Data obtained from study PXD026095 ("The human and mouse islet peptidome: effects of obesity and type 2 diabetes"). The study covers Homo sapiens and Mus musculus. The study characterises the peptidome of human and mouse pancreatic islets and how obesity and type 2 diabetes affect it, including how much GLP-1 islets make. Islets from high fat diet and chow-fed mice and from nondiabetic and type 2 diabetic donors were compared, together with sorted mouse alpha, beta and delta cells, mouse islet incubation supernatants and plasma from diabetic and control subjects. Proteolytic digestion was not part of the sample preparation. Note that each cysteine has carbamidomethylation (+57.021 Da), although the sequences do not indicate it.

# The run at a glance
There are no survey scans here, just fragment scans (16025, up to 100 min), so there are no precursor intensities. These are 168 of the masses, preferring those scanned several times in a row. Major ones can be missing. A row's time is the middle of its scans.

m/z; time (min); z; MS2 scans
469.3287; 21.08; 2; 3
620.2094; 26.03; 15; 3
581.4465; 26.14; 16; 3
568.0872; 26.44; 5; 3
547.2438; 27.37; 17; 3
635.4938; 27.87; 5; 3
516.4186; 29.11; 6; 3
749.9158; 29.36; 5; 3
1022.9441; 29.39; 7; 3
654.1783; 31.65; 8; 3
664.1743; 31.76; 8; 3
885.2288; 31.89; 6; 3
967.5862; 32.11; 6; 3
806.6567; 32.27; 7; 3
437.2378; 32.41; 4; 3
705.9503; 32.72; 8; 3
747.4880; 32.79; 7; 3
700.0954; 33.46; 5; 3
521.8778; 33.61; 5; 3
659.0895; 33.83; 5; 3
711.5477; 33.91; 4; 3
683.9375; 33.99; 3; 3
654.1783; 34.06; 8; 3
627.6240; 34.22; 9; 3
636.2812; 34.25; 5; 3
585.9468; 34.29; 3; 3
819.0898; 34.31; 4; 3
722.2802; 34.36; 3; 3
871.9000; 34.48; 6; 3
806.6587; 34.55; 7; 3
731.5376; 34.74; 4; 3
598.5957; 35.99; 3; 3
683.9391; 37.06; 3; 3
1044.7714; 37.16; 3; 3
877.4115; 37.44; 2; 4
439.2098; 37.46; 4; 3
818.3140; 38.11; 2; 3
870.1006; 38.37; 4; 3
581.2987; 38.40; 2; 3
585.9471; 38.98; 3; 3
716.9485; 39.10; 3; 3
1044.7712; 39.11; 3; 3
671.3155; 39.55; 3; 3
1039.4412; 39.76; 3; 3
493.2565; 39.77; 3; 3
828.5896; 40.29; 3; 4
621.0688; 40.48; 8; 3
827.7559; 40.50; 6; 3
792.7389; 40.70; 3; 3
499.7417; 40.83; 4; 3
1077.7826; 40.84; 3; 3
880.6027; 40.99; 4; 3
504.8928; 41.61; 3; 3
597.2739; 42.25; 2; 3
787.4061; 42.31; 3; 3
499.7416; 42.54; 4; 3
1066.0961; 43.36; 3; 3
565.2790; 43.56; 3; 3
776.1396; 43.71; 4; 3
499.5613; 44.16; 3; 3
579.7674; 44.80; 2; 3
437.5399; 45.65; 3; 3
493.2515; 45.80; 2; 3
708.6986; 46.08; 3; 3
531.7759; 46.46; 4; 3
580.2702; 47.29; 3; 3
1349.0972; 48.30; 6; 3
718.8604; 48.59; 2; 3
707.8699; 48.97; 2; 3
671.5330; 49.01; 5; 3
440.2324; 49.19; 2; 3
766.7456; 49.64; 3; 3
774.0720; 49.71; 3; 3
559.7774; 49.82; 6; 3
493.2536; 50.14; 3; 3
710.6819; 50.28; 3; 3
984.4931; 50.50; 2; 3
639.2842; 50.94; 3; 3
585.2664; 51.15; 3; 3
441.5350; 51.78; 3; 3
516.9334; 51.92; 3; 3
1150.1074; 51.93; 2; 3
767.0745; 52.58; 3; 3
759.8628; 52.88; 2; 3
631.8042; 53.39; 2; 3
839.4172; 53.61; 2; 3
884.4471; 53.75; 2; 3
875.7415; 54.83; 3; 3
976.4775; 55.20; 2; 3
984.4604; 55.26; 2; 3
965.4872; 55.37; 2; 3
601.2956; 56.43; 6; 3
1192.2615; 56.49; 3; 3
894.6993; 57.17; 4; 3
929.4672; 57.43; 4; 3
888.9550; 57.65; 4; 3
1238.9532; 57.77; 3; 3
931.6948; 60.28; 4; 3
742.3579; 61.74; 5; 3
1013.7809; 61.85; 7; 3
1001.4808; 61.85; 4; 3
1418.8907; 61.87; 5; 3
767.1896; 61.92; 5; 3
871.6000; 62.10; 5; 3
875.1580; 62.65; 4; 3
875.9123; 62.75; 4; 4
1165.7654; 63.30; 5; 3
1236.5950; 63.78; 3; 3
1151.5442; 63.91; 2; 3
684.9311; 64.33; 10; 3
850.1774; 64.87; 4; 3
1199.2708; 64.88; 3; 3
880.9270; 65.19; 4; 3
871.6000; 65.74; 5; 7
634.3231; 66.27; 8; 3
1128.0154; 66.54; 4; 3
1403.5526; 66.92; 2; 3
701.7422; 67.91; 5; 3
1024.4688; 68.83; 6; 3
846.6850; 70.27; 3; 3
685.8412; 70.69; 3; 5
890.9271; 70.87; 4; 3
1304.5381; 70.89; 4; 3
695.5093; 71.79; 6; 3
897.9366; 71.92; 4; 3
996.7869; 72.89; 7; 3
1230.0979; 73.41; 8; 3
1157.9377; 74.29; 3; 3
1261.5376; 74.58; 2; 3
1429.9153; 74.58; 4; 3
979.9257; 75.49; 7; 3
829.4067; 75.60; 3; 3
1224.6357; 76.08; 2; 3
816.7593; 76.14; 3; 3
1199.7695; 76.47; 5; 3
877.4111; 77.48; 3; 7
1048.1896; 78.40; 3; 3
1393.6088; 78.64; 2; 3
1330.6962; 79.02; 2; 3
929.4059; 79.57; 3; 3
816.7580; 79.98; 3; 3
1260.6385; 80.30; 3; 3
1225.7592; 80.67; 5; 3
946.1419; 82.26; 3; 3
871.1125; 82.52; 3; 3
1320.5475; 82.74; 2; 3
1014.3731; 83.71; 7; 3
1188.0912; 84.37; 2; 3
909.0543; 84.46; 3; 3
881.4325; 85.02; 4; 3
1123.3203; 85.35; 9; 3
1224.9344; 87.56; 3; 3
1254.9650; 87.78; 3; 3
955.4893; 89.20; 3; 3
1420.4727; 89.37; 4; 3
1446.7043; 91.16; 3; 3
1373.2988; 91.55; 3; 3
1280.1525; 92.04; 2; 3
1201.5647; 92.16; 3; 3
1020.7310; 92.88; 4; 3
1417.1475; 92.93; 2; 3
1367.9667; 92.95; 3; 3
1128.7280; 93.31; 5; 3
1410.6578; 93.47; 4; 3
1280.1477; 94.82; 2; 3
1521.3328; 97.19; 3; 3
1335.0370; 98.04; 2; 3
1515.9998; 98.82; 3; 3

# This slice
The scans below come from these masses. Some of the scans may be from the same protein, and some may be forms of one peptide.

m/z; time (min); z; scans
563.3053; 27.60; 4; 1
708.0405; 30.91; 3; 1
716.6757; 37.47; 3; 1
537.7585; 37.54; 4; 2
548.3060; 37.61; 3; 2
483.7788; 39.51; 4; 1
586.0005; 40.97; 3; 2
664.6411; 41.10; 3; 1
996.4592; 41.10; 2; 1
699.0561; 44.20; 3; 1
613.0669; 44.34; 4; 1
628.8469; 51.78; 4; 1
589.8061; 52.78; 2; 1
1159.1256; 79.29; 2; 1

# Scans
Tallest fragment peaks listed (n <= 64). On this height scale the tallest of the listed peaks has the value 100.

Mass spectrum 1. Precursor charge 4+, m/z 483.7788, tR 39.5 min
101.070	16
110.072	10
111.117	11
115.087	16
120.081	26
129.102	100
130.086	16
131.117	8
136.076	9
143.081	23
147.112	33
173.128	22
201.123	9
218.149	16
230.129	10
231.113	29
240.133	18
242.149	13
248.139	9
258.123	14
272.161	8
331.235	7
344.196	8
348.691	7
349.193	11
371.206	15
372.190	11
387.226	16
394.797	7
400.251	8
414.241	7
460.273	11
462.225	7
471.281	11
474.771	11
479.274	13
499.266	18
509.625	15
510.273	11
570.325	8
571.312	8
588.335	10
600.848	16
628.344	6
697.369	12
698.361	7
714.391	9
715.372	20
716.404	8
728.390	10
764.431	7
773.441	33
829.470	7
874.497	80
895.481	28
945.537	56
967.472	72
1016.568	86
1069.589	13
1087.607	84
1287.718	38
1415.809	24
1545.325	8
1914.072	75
Rank 1: QFLQKSLAAATGKQELAK, secure
Protein: Somatostatin (Sst, P60041, Mus musculus)
Peak labels:
101.070	16	a1
110.072	10	?
111.117	11	?
115.087	16	int(AA-CO)
120.081	26	imm(F)
129.102	100	y1-H2O
130.086	16	y1-NH3
131.117	8	?
136.076	9	?
143.081	23	int(AA)
147.112	33	y1
173.128	22	?
201.123	9	y2-NH3
218.149	16	y2
230.129	10	?
231.113	29	?
240.133	18	?
242.149	13	int(LQ)
248.139	9	a2
258.123	14	b2-H2O
272.161	8	int(SLA)
331.235	7	y3
344.196	8	?
348.691	7	?
349.193	11	?
371.206	15	b3-H2O
372.190	11	b3-NH3
387.226	16	y7^2
394.797	7	?
400.251	8	int(KSLA)
414.241	7	b7-H2O^2
460.273	11	y4
462.225	7	?
471.281	11	?
474.771	11	?
479.274	13	parent-H2O^4
499.266	18	b4-H2O
509.625	15	?
510.273	11	?
570.325	8	y5-H2O
571.312	8	y5-NH3
588.335	10	y5
600.848	16	y12^2
628.344	6	b5-NH3
697.369	12	?
698.361	7	?
714.391	9	b6-H2O
715.372	20	b6-NH3
716.404	8	?
728.390	10	b14-NH3^2
764.431	7	?
773.441	33	y7
829.470	7	?
874.497	80	y8
895.481	28	?
945.537	56	y9
967.472	72	?
1016.568	86	y10
1069.589	13	y11-H2O
1087.607	84	y11
1287.718	38	y13
1415.809	24	y14
1545.325	8	?
1914.072	75	?

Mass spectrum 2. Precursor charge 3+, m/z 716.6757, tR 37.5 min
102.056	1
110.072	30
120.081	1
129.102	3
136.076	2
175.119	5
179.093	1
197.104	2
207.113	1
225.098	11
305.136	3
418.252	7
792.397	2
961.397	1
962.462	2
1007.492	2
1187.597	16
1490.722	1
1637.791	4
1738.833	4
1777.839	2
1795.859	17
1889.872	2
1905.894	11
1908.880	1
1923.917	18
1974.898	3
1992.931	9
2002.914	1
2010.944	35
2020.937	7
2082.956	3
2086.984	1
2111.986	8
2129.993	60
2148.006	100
Rank 1: HSQGTFTSDYSKYLDSRR, secure
Protein: Pro-glucagon (Gcg, P55095, Mus musculus)
Peak labels:
102.056	1	?
110.072	30	imm(H)
120.081	1	imm(F)
129.102	3	?
136.076	2	imm(Y)
175.119	5	y1
179.093	1	?
197.104	2	a2
207.113	1	?
225.098	11	b2
305.136	3	?
418.252	7	y3
792.397	2	y6-NH3
961.397	1	b9
962.462	2	y16^2
1007.492	2	?
1187.597	16	?
1490.722	1	y12
1637.791	4	y13
1738.833	4	y14
1777.839	2	y15-H2O
1795.859	17	y15
1889.872	2	?
1905.894	11	y16-H2O
1908.880	1	?
1923.917	18	y16
1974.898	3	?
1992.931	9	y17-H2O
2002.914	1	?
2010.944	35	y17
2020.937	7	?
2082.956	3	?
2086.984	1	?
2111.986	8	?
2129.993	60	?
2148.006	100	parent

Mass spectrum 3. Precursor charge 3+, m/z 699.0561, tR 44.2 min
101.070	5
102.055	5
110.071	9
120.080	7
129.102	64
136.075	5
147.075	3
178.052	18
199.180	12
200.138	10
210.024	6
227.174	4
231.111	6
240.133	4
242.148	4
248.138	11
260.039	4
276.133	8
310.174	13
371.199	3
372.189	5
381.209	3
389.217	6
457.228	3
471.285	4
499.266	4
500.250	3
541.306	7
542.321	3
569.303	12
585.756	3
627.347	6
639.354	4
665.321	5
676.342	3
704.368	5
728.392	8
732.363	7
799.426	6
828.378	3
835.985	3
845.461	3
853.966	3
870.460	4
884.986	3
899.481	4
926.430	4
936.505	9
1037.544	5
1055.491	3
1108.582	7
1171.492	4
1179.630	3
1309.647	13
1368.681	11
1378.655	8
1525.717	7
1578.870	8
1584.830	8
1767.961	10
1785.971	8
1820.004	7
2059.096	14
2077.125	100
Relative to scan 1, the neutral mass is about 163.06 Da heavier. Moved by the same mass: that scan's y1 to 310.17 (y2 here), y2 to 381.21 (y3 here), y7 to 936.51 (y8 here), y8 to 1037.54 (y9 here), y9 to 1108.58 (y10 here).
Rank 1: QFLQKSLAAATGKQELAKY, secure
Protein: Somatostatin (Sst, P60041, Mus musculus)
Peak labels:
101.070	5	a1
102.055	5	imm(E)
110.071	9	?
120.080	7	imm(F)
129.102	64	?
136.075	5	imm(Y)
147.075	3	y2-NH3^2
178.052	18	?
199.180	12	?
200.138	10	?
210.024	6	?
227.174	4	?
231.111	6	?
240.133	4	?
242.148	4	?
248.138	11	a2
260.039	4	?
276.133	8	b2
310.174	13	y2
371.199	3	b3-H2O
372.189	5	b3-NH3
381.209	3	y3
389.217	6	b3
457.228	3	?
471.285	4	?
499.266	4	b4-H2O
500.250	3	b4-NH3
541.306	7	?
542.321	3	?
569.303	12	?
585.756	3	?
627.347	6	b5-H2O
639.354	4	?
665.321	5	?
676.342	3	?
704.368	5	?
728.392	8	b14-NH3^2
732.363	7	?
799.426	6	?
828.378	3	?
835.985	3	?
845.461	3	y16-NH3^2
853.966	3	y16^2
870.460	4	?
884.986	3	b17-NH3^2
899.481	4	b8-NH3
926.430	4	?
936.505	9	y8
1037.544	5	y9
1055.491	3	?
1108.582	7	y10
1171.492	4	?
1179.630	3	y11
1309.647	13	?
1368.681	11	?
1378.655	8	?
1525.717	7	?
1578.870	8	y15
1584.830	8	b15-NH3
1767.961	10	b17-H2O
1785.971	8	b17
1820.004	7	y17
2059.096	14	?
2077.125	100	?

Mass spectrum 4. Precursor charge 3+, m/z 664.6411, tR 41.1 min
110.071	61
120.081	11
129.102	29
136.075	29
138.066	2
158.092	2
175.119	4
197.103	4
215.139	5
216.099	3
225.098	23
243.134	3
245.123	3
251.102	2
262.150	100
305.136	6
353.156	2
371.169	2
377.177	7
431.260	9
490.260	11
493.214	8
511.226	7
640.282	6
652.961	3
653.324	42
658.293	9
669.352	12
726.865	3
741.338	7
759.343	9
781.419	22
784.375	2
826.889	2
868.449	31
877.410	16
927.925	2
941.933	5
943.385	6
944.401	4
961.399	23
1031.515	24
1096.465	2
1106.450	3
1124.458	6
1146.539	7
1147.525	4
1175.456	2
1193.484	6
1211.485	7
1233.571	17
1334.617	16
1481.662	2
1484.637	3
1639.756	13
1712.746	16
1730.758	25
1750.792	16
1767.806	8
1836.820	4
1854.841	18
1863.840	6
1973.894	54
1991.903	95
Relative to scan 2, this peptide measures about 156.10 Da lighter. Shared peaks include scan 2's b2, b9 and y1. Shifted by that mass: that scan's y3 to 262.15 (y2 here), y12 to 1334.62 (y11 here), y15 to 1639.76 (y14 here), y16 to 1767.81 (y15 here), y17 to 1854.84 (y16 here).
Rank 1: HSQGTFTSDYSKYLDSR, secure
Protein: Pro-glucagon (Gcg, P55095, Mus musculus)
Peak labels:
110.071	61	imm(H)
120.081	11	imm(F)
129.102	29	?
136.075	29	imm(Y)
138.066	2	?
158.092	2	y1-NH3
175.119	4	y1
197.103	4	a2
215.139	5	?
216.099	3	int(SQ)
225.098	23	b2
243.134	3	?
245.123	3	y2-NH3
251.102	2	int(YS)
262.150	100	y2
305.136	6	?
353.156	2	b3
371.169	2	b7-H2O^2
377.177	7	y3
431.260	9	?
490.260	11	y4
493.214	8	b5-H2O
511.226	7	b5
640.282	6	b6-H2O
652.961	3	?
653.324	42	y5
658.293	9	b6
669.352	12	?
726.865	3	?
741.338	7	?
759.343	9	b7
781.419	22	y6
784.375	2	?
826.889	2	?
868.449	31	y7
877.410	16	?
927.925	2	y16^2
941.933	5	?
943.385	6	b9-H2O
944.401	4	?
961.399	23	b9
1031.515	24	y8
1096.465	2	a10
1106.450	3	b10-H2O
1124.458	6	b10
1146.539	7	y9
1147.525	4	?
1175.456	2	?
1193.484	6	b11-H2O
1211.485	7	b11
1233.571	17	y10
1334.617	16	y11
1481.662	2	?
1484.637	3	b13-H2O
1639.756	13	y14
1712.746	16	b15-H2O
1730.758	25	b15
1750.792	16	y15-NH3
1767.806	8	y15
1836.820	4	y16-H2O
1854.841	18	y16
1863.840	6	?
1973.894	54	?
1991.903	95	parent

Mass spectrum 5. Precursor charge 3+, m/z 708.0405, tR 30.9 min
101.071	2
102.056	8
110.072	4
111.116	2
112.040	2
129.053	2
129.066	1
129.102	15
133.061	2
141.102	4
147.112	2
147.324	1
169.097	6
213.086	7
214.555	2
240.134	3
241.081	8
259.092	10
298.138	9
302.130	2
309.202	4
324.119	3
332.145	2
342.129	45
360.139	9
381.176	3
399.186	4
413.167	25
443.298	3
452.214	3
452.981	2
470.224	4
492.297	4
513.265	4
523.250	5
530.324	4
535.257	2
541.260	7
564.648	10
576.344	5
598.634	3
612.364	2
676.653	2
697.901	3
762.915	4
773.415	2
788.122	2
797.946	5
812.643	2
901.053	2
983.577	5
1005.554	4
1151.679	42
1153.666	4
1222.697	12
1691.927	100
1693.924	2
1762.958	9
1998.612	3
Rank 1: (+42.01)-SETAPAETAAPAPVEKSPAKK, secure
Protein: Histone H1.5 (H1-5, P43276, Mus musculus)
Peak labels:
101.071	2	?
102.056	8	a1
110.072	4	?
111.116	2	?
112.040	2	?
129.053	2	?
129.066	1	?
129.102	15	y1-H2O
133.061	2	?
141.102	4	int(AP-CO)
147.112	2	y1
147.324	1	?
169.097	6	int(AP)
213.086	7	?
214.555	2	?
240.134	3	int(APA)
241.081	8	b2-H2O
259.092	10	b2
298.138	9	int(PAE)
302.130	2	?
309.202	4	?
324.119	3	?
332.145	2	a3
342.129	45	b3-H2O
360.139	9	b3
381.176	3	?
399.186	4	int(ETAP)
413.167	25	b4-H2O
443.298	3	y4
452.214	3	?
452.981	2	?
470.224	4	int(PAETA)
492.297	4	y9^2
513.265	4	?
523.250	5	?
530.324	4	y5
535.257	2	?
541.260	7	int(PAETAA)
564.648	10	?
576.344	5	y11^2
598.634	3	?
612.364	2	?
676.653	2	?
697.901	3	y14^2
762.915	4	?
773.415	2	?
788.122	2	?
797.946	5	y16^2
812.643	2	?
901.053	2	?
983.577	5	y9
1005.554	4	?
1151.679	42	y11
1153.666	4	?
1222.697	12	y12
1691.927	100	y17
1693.924	2	?
1762.958	9	y18
1998.612	3	?

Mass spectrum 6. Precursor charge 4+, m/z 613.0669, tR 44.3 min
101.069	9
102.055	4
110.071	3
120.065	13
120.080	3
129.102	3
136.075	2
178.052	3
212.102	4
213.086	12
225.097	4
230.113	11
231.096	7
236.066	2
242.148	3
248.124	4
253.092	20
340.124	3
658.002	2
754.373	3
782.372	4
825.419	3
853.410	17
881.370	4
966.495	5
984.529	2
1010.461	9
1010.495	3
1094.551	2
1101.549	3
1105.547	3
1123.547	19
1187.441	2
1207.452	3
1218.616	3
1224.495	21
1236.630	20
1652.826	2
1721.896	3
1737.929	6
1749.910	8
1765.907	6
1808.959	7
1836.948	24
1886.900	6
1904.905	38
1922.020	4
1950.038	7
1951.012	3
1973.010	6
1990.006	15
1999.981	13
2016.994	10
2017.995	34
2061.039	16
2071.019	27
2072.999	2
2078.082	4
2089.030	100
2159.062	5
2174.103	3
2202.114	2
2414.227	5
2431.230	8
Rank 1: DHSGVQRTELLPGDRENLAIQT, probable
Protein: Insulin-like growth factor-binding protein 7 (Igfbp7, Q61581, Mus musculus)
Peak labels:
101.069	9	imm(Q)
102.055	4	y1-H2O
110.071	3	imm(H)
120.065	13	y1
120.080	3	?
129.102	3	?
136.075	2	?
178.052	3	?
212.102	4	?
213.086	12	?
225.097	4	a2
230.113	11	y2-H2O
231.096	7	y2-NH3
236.066	2	?
242.148	3	int(IQ)
248.124	4	y2
253.092	20	b2
340.124	3	b3
658.002	2	?
754.373	3	?
782.372	4	?
825.419	3	?
853.410	17	?
881.370	4	?
966.495	5	?
984.529	2	?
1010.461	9	b9
1010.495	3	?
1094.551	2	?
1101.549	3	?
1105.547	3	?
1123.547	19	b10
1187.441	2	?
1207.452	3	?
1218.616	3	b11-H2O
1224.495	21	?
1236.630	20	b11
1652.826	2	y15-NH3
1721.896	3	?
1737.929	6	?
1749.910	8	?
1765.907	6	?
1808.959	7	y16-NH3
1836.948	24	?
1886.900	6	b17-H2O
1904.905	38	b17
1922.020	4	?
1950.038	7	?
1951.012	3	?
1973.010	6	?
1990.006	15	a18
1999.981	13	b18-H2O
2016.994	10	?
2017.995	34	b18
2061.039	16	a19
2071.019	27	b19-H2O
2072.999	2	?
2078.082	4	?
2089.030	100	b19
2159.062	5	?
2174.103	3	?
2202.114	2	b20
2414.227	5	?
2431.230	8	?

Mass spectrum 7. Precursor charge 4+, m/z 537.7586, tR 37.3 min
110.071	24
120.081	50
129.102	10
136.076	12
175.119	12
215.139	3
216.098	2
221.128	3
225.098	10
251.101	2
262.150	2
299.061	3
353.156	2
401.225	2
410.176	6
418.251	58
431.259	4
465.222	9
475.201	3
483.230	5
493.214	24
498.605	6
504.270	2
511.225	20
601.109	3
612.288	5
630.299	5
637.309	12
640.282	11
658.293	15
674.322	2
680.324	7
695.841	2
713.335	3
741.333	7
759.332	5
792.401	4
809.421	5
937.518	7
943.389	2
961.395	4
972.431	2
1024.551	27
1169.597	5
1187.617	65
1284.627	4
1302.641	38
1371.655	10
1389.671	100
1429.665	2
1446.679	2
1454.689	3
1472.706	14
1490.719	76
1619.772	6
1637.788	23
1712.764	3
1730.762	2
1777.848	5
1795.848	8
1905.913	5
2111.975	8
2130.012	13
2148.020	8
The same neutral mass as scan 2, in a different charge state and at about the same time. The peaks in common include that scan's b2, b9, y1, y3, y12, y13 and y15.
Rank 1: HSQGTFTSDYSKYLDSRR, secure
Protein: Pro-glucagon (Gcg, P55095, Mus musculus)
Peak labels:
110.071	24	imm(H)
120.081	50	imm(F)
129.102	10	?
136.076	12	imm(Y)
175.119	12	y1
215.139	3	?
216.098	2	int(SQ)
221.128	3	?
225.098	10	b2
251.101	2	int(YS)
262.150	2	?
299.061	3	?
353.156	2	b3
401.225	2	y3-NH3
410.176	6	b4
418.251	58	y3
431.259	4	?
465.222	9	?
475.201	3	?
483.230	5	a5
493.214	24	b5-H2O
498.605	6	?
504.270	2	y8-NH3^2
511.225	20	b5
601.109	3	?
612.288	5	?
630.299	5	a6
637.309	12	?
640.282	11	b6-H2O
658.293	15	b6
674.322	2	?
680.324	7	?
695.841	2	?
713.335	3	?
741.333	7	b7-H2O
759.332	5	?
792.401	4	y6-NH3
809.421	5	y6
937.518	7	y7
943.389	2	b9-H2O
961.395	4	b9
972.431	2	?
1024.551	27	y8
1169.597	5	y9-H2O
1187.617	65	y9
1284.627	4	y10-H2O
1302.641	38	y10
1371.655	10	y11-H2O
1389.671	100	y11
1429.665	2	?
1446.679	2	?
1454.689	3	?
1472.706	14	y12-H2O
1490.719	76	y12
1619.772	6	y13-H2O
1637.788	23	y13
1712.764	3	b15-H2O
1730.762	2	b15
1777.848	5	y15-H2O
1795.848	8	y15
1905.913	5	y16-H2O
2111.975	8	?
2130.012	13	?
2148.020	8	?

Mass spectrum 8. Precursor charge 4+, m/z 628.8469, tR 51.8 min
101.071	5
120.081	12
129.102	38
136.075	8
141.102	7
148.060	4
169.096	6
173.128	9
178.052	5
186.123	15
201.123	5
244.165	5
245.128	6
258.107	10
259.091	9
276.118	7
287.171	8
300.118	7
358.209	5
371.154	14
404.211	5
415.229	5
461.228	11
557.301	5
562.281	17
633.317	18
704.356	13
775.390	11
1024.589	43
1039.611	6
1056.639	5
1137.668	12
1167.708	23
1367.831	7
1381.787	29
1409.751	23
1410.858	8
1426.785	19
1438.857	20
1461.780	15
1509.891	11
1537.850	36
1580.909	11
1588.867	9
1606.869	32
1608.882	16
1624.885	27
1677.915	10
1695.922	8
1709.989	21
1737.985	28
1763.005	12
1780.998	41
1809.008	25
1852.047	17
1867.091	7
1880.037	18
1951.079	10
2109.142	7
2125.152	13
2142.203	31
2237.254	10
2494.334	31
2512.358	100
Rank 1: APSDPRLRQFLQKSLAAATGKQE, secure
Protein: Somatostatin (Sst, P60041, Mus musculus)
Peak labels:
101.071	5	imm(Q)
120.081	12	imm(F)
129.102	38	?
136.075	8	?
141.102	7	a2
148.060	4	y1
169.096	6	b2
173.128	9	?
178.052	5	?
186.123	15	?
201.123	5	?
244.165	5	?
245.128	6	?
258.107	10	y2-H2O
259.091	9	y2-NH3
276.118	7	y2
287.171	8	int(TGK)
300.118	7	int(PSD)
358.209	5	int(ATGK)
371.154	14	b4
404.211	5	y3
415.229	5	int(TGKQ)
461.228	11	y4
557.301	5	?
562.281	17	y5
633.317	18	y6
704.356	13	y7
775.390	11	y8
1024.589	43	?
1039.611	6	?
1056.639	5	?
1137.668	12	?
1167.708	23	?
1367.831	7	?
1381.787	29	?
1409.751	23	b12
1410.858	8	?
1426.785	19	?
1438.857	20	?
1461.780	15	?
1509.891	11	?
1537.850	36	b13
1580.909	11	?
1588.867	9	?
1606.869	32	b14-H2O
1608.882	16	?
1624.885	27	b14
1677.915	10	?
1695.922	8	?
1709.989	21	?
1737.985	28	b15
1763.005	12	?
1780.998	41	a16
1809.008	25	b16
1852.047	17	a17
1867.091	7	?
1880.037	18	b17
1951.079	10	b18
2109.142	7	b20
2125.152	13	?
2142.203	31	y19
2237.254	10	b21
2494.334	31	?
2512.358	100	parent

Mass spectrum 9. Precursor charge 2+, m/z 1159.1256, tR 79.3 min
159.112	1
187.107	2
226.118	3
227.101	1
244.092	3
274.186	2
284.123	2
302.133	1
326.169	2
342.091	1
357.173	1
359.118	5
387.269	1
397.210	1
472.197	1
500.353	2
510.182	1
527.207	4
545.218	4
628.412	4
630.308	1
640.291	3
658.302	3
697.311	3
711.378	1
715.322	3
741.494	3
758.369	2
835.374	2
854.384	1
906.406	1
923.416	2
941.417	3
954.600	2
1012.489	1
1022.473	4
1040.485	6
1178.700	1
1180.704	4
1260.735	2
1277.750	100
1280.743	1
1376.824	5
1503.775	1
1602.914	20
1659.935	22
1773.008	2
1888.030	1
Rank 1: SVDQDLGPEVPPENVLGALLRV, secure
Protein: ProSAAS (Pcsk1n, Q9QXV0, Mus musculus)
Peak labels:
159.112	1	a2
187.107	2	b2
226.118	3	?
227.101	1	int(PE)
244.092	3	int(DQ)
274.186	2	y2
284.123	2	b3-H2O
302.133	1	b3
326.169	2	int(PEV)
342.091	1	?
357.173	1	int(QDL)
359.118	5	int(DQD)
387.269	1	y3
397.210	1	?
472.197	1	?
500.353	2	y4
510.182	1	?
527.207	4	b5-H2O
545.218	4	b5
628.412	4	y6
630.308	1	a6
640.291	3	b6-H2O
658.302	3	b6
697.311	3	b7-H2O
711.378	1	?
715.322	3	b7
741.494	3	y7
758.369	2	?
835.374	2	?
854.384	1	?
906.406	1	?
923.416	2	?
941.417	3	b9
954.600	2	y9
1012.489	1	a10
1022.473	4	b10-H2O
1040.485	6	b10
1178.700	1	?
1180.704	4	y11
1260.735	2	y12-NH3
1277.750	100	y12
1280.743	1	?
1376.824	5	y13
1503.775	1	?
1602.914	20	y15
1659.935	22	y16
1773.008	2	y17
1888.030	1	y18

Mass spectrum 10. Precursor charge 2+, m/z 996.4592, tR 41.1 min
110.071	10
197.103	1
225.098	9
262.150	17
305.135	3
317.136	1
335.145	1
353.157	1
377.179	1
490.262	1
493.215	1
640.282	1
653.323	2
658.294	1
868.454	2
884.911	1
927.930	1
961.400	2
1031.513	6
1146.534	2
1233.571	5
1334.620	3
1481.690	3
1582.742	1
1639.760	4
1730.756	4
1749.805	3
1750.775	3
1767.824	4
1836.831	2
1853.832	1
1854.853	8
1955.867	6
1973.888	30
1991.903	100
Same neutral mass as scan 4, in a different charge state and at about the same time. The peaks in common include scan 4's y8, y9, y10, y11, y14, y15, y16 and y16^2.
Rank 1: HSQGTFTSDYSKYLDSR, secure
Protein: Pro-glucagon (Gcg, P55095, Mus musculus)
Peak labels:
110.071	10	imm(H)
197.103	1	a2
225.098	9	b2
262.150	17	y2
305.135	3	?
317.136	1	?
335.145	1	b3-H2O
353.157	1	b3
377.179	1	y3
490.262	1	y4
493.215	1	b5-H2O
640.282	1	b6-H2O
653.323	2	y5
658.294	1	b6
868.454	2	y7
884.911	1	?
927.930	1	y16^2
961.400	2	b9
1031.513	6	y8
1146.534	2	y9
1233.571	5	y10
1334.620	3	y11
1481.690	3	y12
1582.742	1	y13
1639.760	4	y14
1730.756	4	b15
1749.805	3	y15-H2O
1750.775	3	y15-NH3
1767.824	4	y15
1836.831	2	y16-H2O
1853.832	1	?
1854.853	8	y16
1955.867	6	?
1973.888	30	?
1991.903	100	parent

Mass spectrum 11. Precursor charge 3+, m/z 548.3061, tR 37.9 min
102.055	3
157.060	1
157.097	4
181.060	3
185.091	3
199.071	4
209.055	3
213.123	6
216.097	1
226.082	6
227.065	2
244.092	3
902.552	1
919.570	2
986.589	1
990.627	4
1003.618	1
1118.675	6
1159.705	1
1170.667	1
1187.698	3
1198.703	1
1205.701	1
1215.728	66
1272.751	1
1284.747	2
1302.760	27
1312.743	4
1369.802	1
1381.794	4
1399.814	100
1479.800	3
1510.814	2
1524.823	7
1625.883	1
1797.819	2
Rank 1: ENPSPQAPARRLLPP, secure
Protein: ProSAAS (Pcsk1n, Q9QXV0, Mus musculus)
Peak labels:
102.055	3	a1
157.060	1	?
157.097	4	int(PS-CO)
181.060	3	?
185.091	3	int(PS)
199.071	4	?
209.055	3	?
213.123	6	y2
216.097	1	a2
226.082	6	b2-H2O
227.065	2	b2-NH3
244.092	3	b2
902.552	1	y8-NH3
919.570	2	?
986.589	1	?
990.627	4	y9
1003.618	1	?
1118.675	6	y10
1159.705	1	?
1170.667	1	?
1187.698	3	?
1198.703	1	y11-NH3
1205.701	1	?
1215.728	66	y11
1272.751	1	?
1284.747	2	y12-H2O
1302.760	27	y12
1312.743	4	?
1369.802	1	?
1381.794	4	y13-H2O
1399.814	100	y13
1479.800	3	?
1510.814	2	b14-NH3
1524.823	7	?
1625.883	1	?
1797.819	2	?

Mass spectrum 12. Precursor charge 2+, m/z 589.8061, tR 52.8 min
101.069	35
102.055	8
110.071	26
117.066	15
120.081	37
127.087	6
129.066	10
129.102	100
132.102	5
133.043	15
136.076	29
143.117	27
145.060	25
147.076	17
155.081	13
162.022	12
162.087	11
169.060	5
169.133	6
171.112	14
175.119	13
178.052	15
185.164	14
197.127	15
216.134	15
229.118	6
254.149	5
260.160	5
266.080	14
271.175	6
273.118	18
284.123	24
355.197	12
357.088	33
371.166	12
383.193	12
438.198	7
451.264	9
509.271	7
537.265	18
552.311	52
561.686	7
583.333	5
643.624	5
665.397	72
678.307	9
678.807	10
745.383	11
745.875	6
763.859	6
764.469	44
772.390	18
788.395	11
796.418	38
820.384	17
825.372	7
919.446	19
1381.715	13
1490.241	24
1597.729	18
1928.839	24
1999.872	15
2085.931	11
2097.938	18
Rank 1: GPEVPPENVLGA, probable
Protein: ProSAAS (Pcsk1n, Q9QXV0, Mus musculus)
Peak labels:
101.069	35	?
102.055	8	imm(E)
110.071	26	?
117.066	15	?
120.081	37	?
127.087	6	a2
129.066	10	y2-H2O
129.102	100	?
132.102	5	?
133.043	15	?
136.076	29	?
143.117	27	?
145.060	25	?
147.076	17	y2
155.081	13	b2
162.022	12	?
162.087	11	?
169.060	5	?
169.133	6	?
171.112	14	?
175.119	13	?
178.052	15	?
185.164	14	?
197.127	15	?
216.134	15	?
229.118	6	?
254.149	5	?
260.160	5	y3
266.080	14	?
271.175	6	?
273.118	18	?
284.123	24	b3
355.197	12	a4
357.088	33	?
371.166	12	?
383.193	12	b4
438.198	7	?
451.264	9	?
509.271	7	?
537.265	18	?
552.311	52	?
561.686	7	?
583.333	5	?
643.624	5	?
665.397	72	?
678.307	9	?
678.807	10	?
745.383	11	?
745.875	6	?
763.859	6	?
764.469	44	?
772.390	18	?
788.395	11	?
796.418	38	y8
820.384	17	b8
825.372	7	?
919.446	19	b9
1381.715	13	?
1490.241	24	?
1597.729	18	?
1928.839	24	?
1999.872	15	?
2085.931	11	?
2097.938	18	?

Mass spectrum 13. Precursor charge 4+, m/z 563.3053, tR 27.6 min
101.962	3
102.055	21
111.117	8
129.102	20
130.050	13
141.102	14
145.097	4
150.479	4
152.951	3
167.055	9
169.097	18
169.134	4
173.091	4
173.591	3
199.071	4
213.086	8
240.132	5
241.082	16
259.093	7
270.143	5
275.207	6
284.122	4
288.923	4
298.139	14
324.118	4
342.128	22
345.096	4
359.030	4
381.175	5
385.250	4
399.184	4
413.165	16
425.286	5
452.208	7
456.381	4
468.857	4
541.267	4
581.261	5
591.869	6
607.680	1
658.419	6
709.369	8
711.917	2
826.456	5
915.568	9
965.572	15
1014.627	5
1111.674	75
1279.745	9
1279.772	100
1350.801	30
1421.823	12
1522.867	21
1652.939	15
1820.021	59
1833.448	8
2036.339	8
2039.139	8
Compared with scan 5, this peptide measures about 128.09 Da heavier. The peaks in common include scan 5's b2. Shifted by that mass: scan 5's y1 to 275.21 (y2 here), y5 to 658.42 (y6 here), y9 to 1111.67 (y10 here), y11 to 1279.77 (y12 here), y12 to 1350.80 (y13 here).
Rank 1: (+42.01)-SETAPAETAAPAPVEKSPAKKK, secure
Protein: Histone H1.5 (H1-5, P43276, Mus musculus)
Peak labels:
101.962	3	?
102.055	21	a1
111.117	8	?
129.102	20	y1-H2O
130.050	13	b1
141.102	14	int(AP-CO)
145.097	4	int(TA-CO)
150.479	4	?
152.951	3	?
167.055	9	?
169.097	18	int(AP)
169.134	4	?
173.091	4	int(TA)
173.591	3	?
199.071	4	?
213.086	8	?
240.132	5	int(APA)
241.082	16	b2-H2O
259.093	7	b2
270.143	5	int(TAP)
275.207	6	y2
284.122	4	?
288.923	4	?
298.139	14	int(PAE)
324.118	4	?
342.128	22	b3-H2O
345.096	4	?
359.030	4	?
381.175	5	?
385.250	4	y7-NH3^2
399.184	4	int(ETAP)
413.165	16	b4-H2O
425.286	5	int(PAKK)
452.208	7	?
456.381	4	?
468.857	4	?
541.267	4	?
581.261	5	b6-H2O
591.869	6	y11^2
607.680	1	?
658.419	6	y6
709.369	8	?
711.917	2	?
826.456	5	?
915.568	9	y8
965.572	15	?
1014.627	5	y9
1111.674	75	y10
1279.745	9	?
1279.772	100	y12
1350.801	30	y13
1421.823	12	y14
1522.867	21	y15
1652.939	15	?
1820.021	59	y18
1833.448	8	?
2036.339	8	?
2039.139	8	?

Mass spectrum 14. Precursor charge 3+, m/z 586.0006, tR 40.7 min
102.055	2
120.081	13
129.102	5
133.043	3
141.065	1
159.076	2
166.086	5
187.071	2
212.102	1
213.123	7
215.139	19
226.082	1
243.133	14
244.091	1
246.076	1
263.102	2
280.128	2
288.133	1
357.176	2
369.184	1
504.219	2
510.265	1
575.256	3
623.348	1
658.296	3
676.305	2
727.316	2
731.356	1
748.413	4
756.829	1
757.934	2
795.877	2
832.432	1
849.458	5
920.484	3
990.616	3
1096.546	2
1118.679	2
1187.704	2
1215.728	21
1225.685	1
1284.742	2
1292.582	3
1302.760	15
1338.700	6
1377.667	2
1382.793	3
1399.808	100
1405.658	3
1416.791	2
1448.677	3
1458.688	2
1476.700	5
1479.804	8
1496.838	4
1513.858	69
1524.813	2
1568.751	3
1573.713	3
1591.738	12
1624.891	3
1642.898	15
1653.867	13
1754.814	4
Relative to scan 11, this peptide measures about 113.08 Da heavier. The peaks in common include scan 11's y2, y9, y10, y11, y12 and y13. Shifted by that mass: scan 11's b2 to 357.18 (b3 here).
Rank 1: LENPSPQAPARRLLPP, secure
Protein: ProSAAS (Pcsk1n, Q9QXV0, Mus musculus)
Peak labels:
102.055	2	imm(E)
120.081	13	?
129.102	5	?
133.043	3	?
141.065	1	?
159.076	2	?
166.086	5	?
187.071	2	?
212.102	1	int(NP)
213.123	7	y2
215.139	19	a2
226.082	1	int(EN-H2O)
243.133	14	b2
244.091	1	int(EN)
246.076	1	?
263.102	2	?
280.128	2	?
288.133	1	?
357.176	2	b3
369.184	1	?
504.219	2	?
510.265	1	?
575.256	3	?
623.348	1	?
658.296	3	?
676.305	2	?
727.316	2	?
731.356	1	?
748.413	4	?
756.829	1	?
757.934	2	?
795.877	2	?
832.432	1	?
849.458	5	?
920.484	3	?
990.616	3	y9
1096.546	2	?
1118.679	2	y10
1187.704	2	?
1215.728	21	y11
1225.685	1	?
1284.742	2	y12-H2O
1292.582	3	?
1302.760	15	y12
1338.700	6	?
1377.667	2	?
1382.793	3	y13-NH3
1399.808	100	y13
1405.658	3	?
1416.791	2	?
1448.677	3	?
1458.688	2	?
1476.700	5	?
1479.804	8	?
1496.838	4	y14-NH3
1513.858	69	y14
1524.813	2	?
1568.751	3	?
1573.713	3	?
1591.738	12	?
1624.891	3	y15-H2O
1642.898	15	y15
1653.867	13	?
1754.814	4	?

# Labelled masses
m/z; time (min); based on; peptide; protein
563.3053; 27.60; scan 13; (+42.01)-SETAPAETAAPAPVEKSPAKKK; H1-5
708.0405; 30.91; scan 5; (+42.01)-SETAPAETAAPAPVEKSPAKK; H1-5
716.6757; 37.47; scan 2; HSQGTFTSDYSKYLDSRR; Gcg
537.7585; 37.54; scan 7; HSQGTFTSDYSKYLDSRR; Gcg
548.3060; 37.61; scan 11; ENPSPQAPARRLLPP; Pcsk1n
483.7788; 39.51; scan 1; QFLQKSLAAATGKQELAK; Sst
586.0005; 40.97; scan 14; LENPSPQAPARRLLPP; Pcsk1n
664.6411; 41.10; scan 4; HSQGTFTSDYSKYLDSR; Gcg
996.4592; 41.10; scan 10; HSQGTFTSDYSKYLDSR; Gcg
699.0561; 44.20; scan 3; QFLQKSLAAATGKQELAKY; Sst
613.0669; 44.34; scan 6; DHSGVQRTELLPGDRENLAIQT; Igfbp7
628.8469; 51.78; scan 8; APSDPRLRQFLQKSLAAATGKQE; Sst
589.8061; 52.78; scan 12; GPEVPPENVLGA; Pcsk1n
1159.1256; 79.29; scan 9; SVDQDLGPEVPPENVLGALLRV; Pcsk1n

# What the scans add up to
- Scans 1, 3 and 8: 3 peptides of Somatostatin (Sst, P60041, Mus musculus). These scans cover residues 25-51 of its 116 residues.
- Scans 2, 4, 7 and 10: 2 peptides of Pro-glucagon (Gcg, P55095, Mus musculus). These scans cover residues 53-70 of its 180 residues.
- Scans 5 and 13: 2 peptides of Histone H1.5 (H1-5, P43276, Mus musculus). These scans cover residues 2-23 of its 223 residues.
- Scans 9, 11, 12 and 14: 4 peptides of ProSAAS (Pcsk1n, Q9QXV0, Mus musculus). These scans cover residues 219-240 and 243-258 of its 258 residues.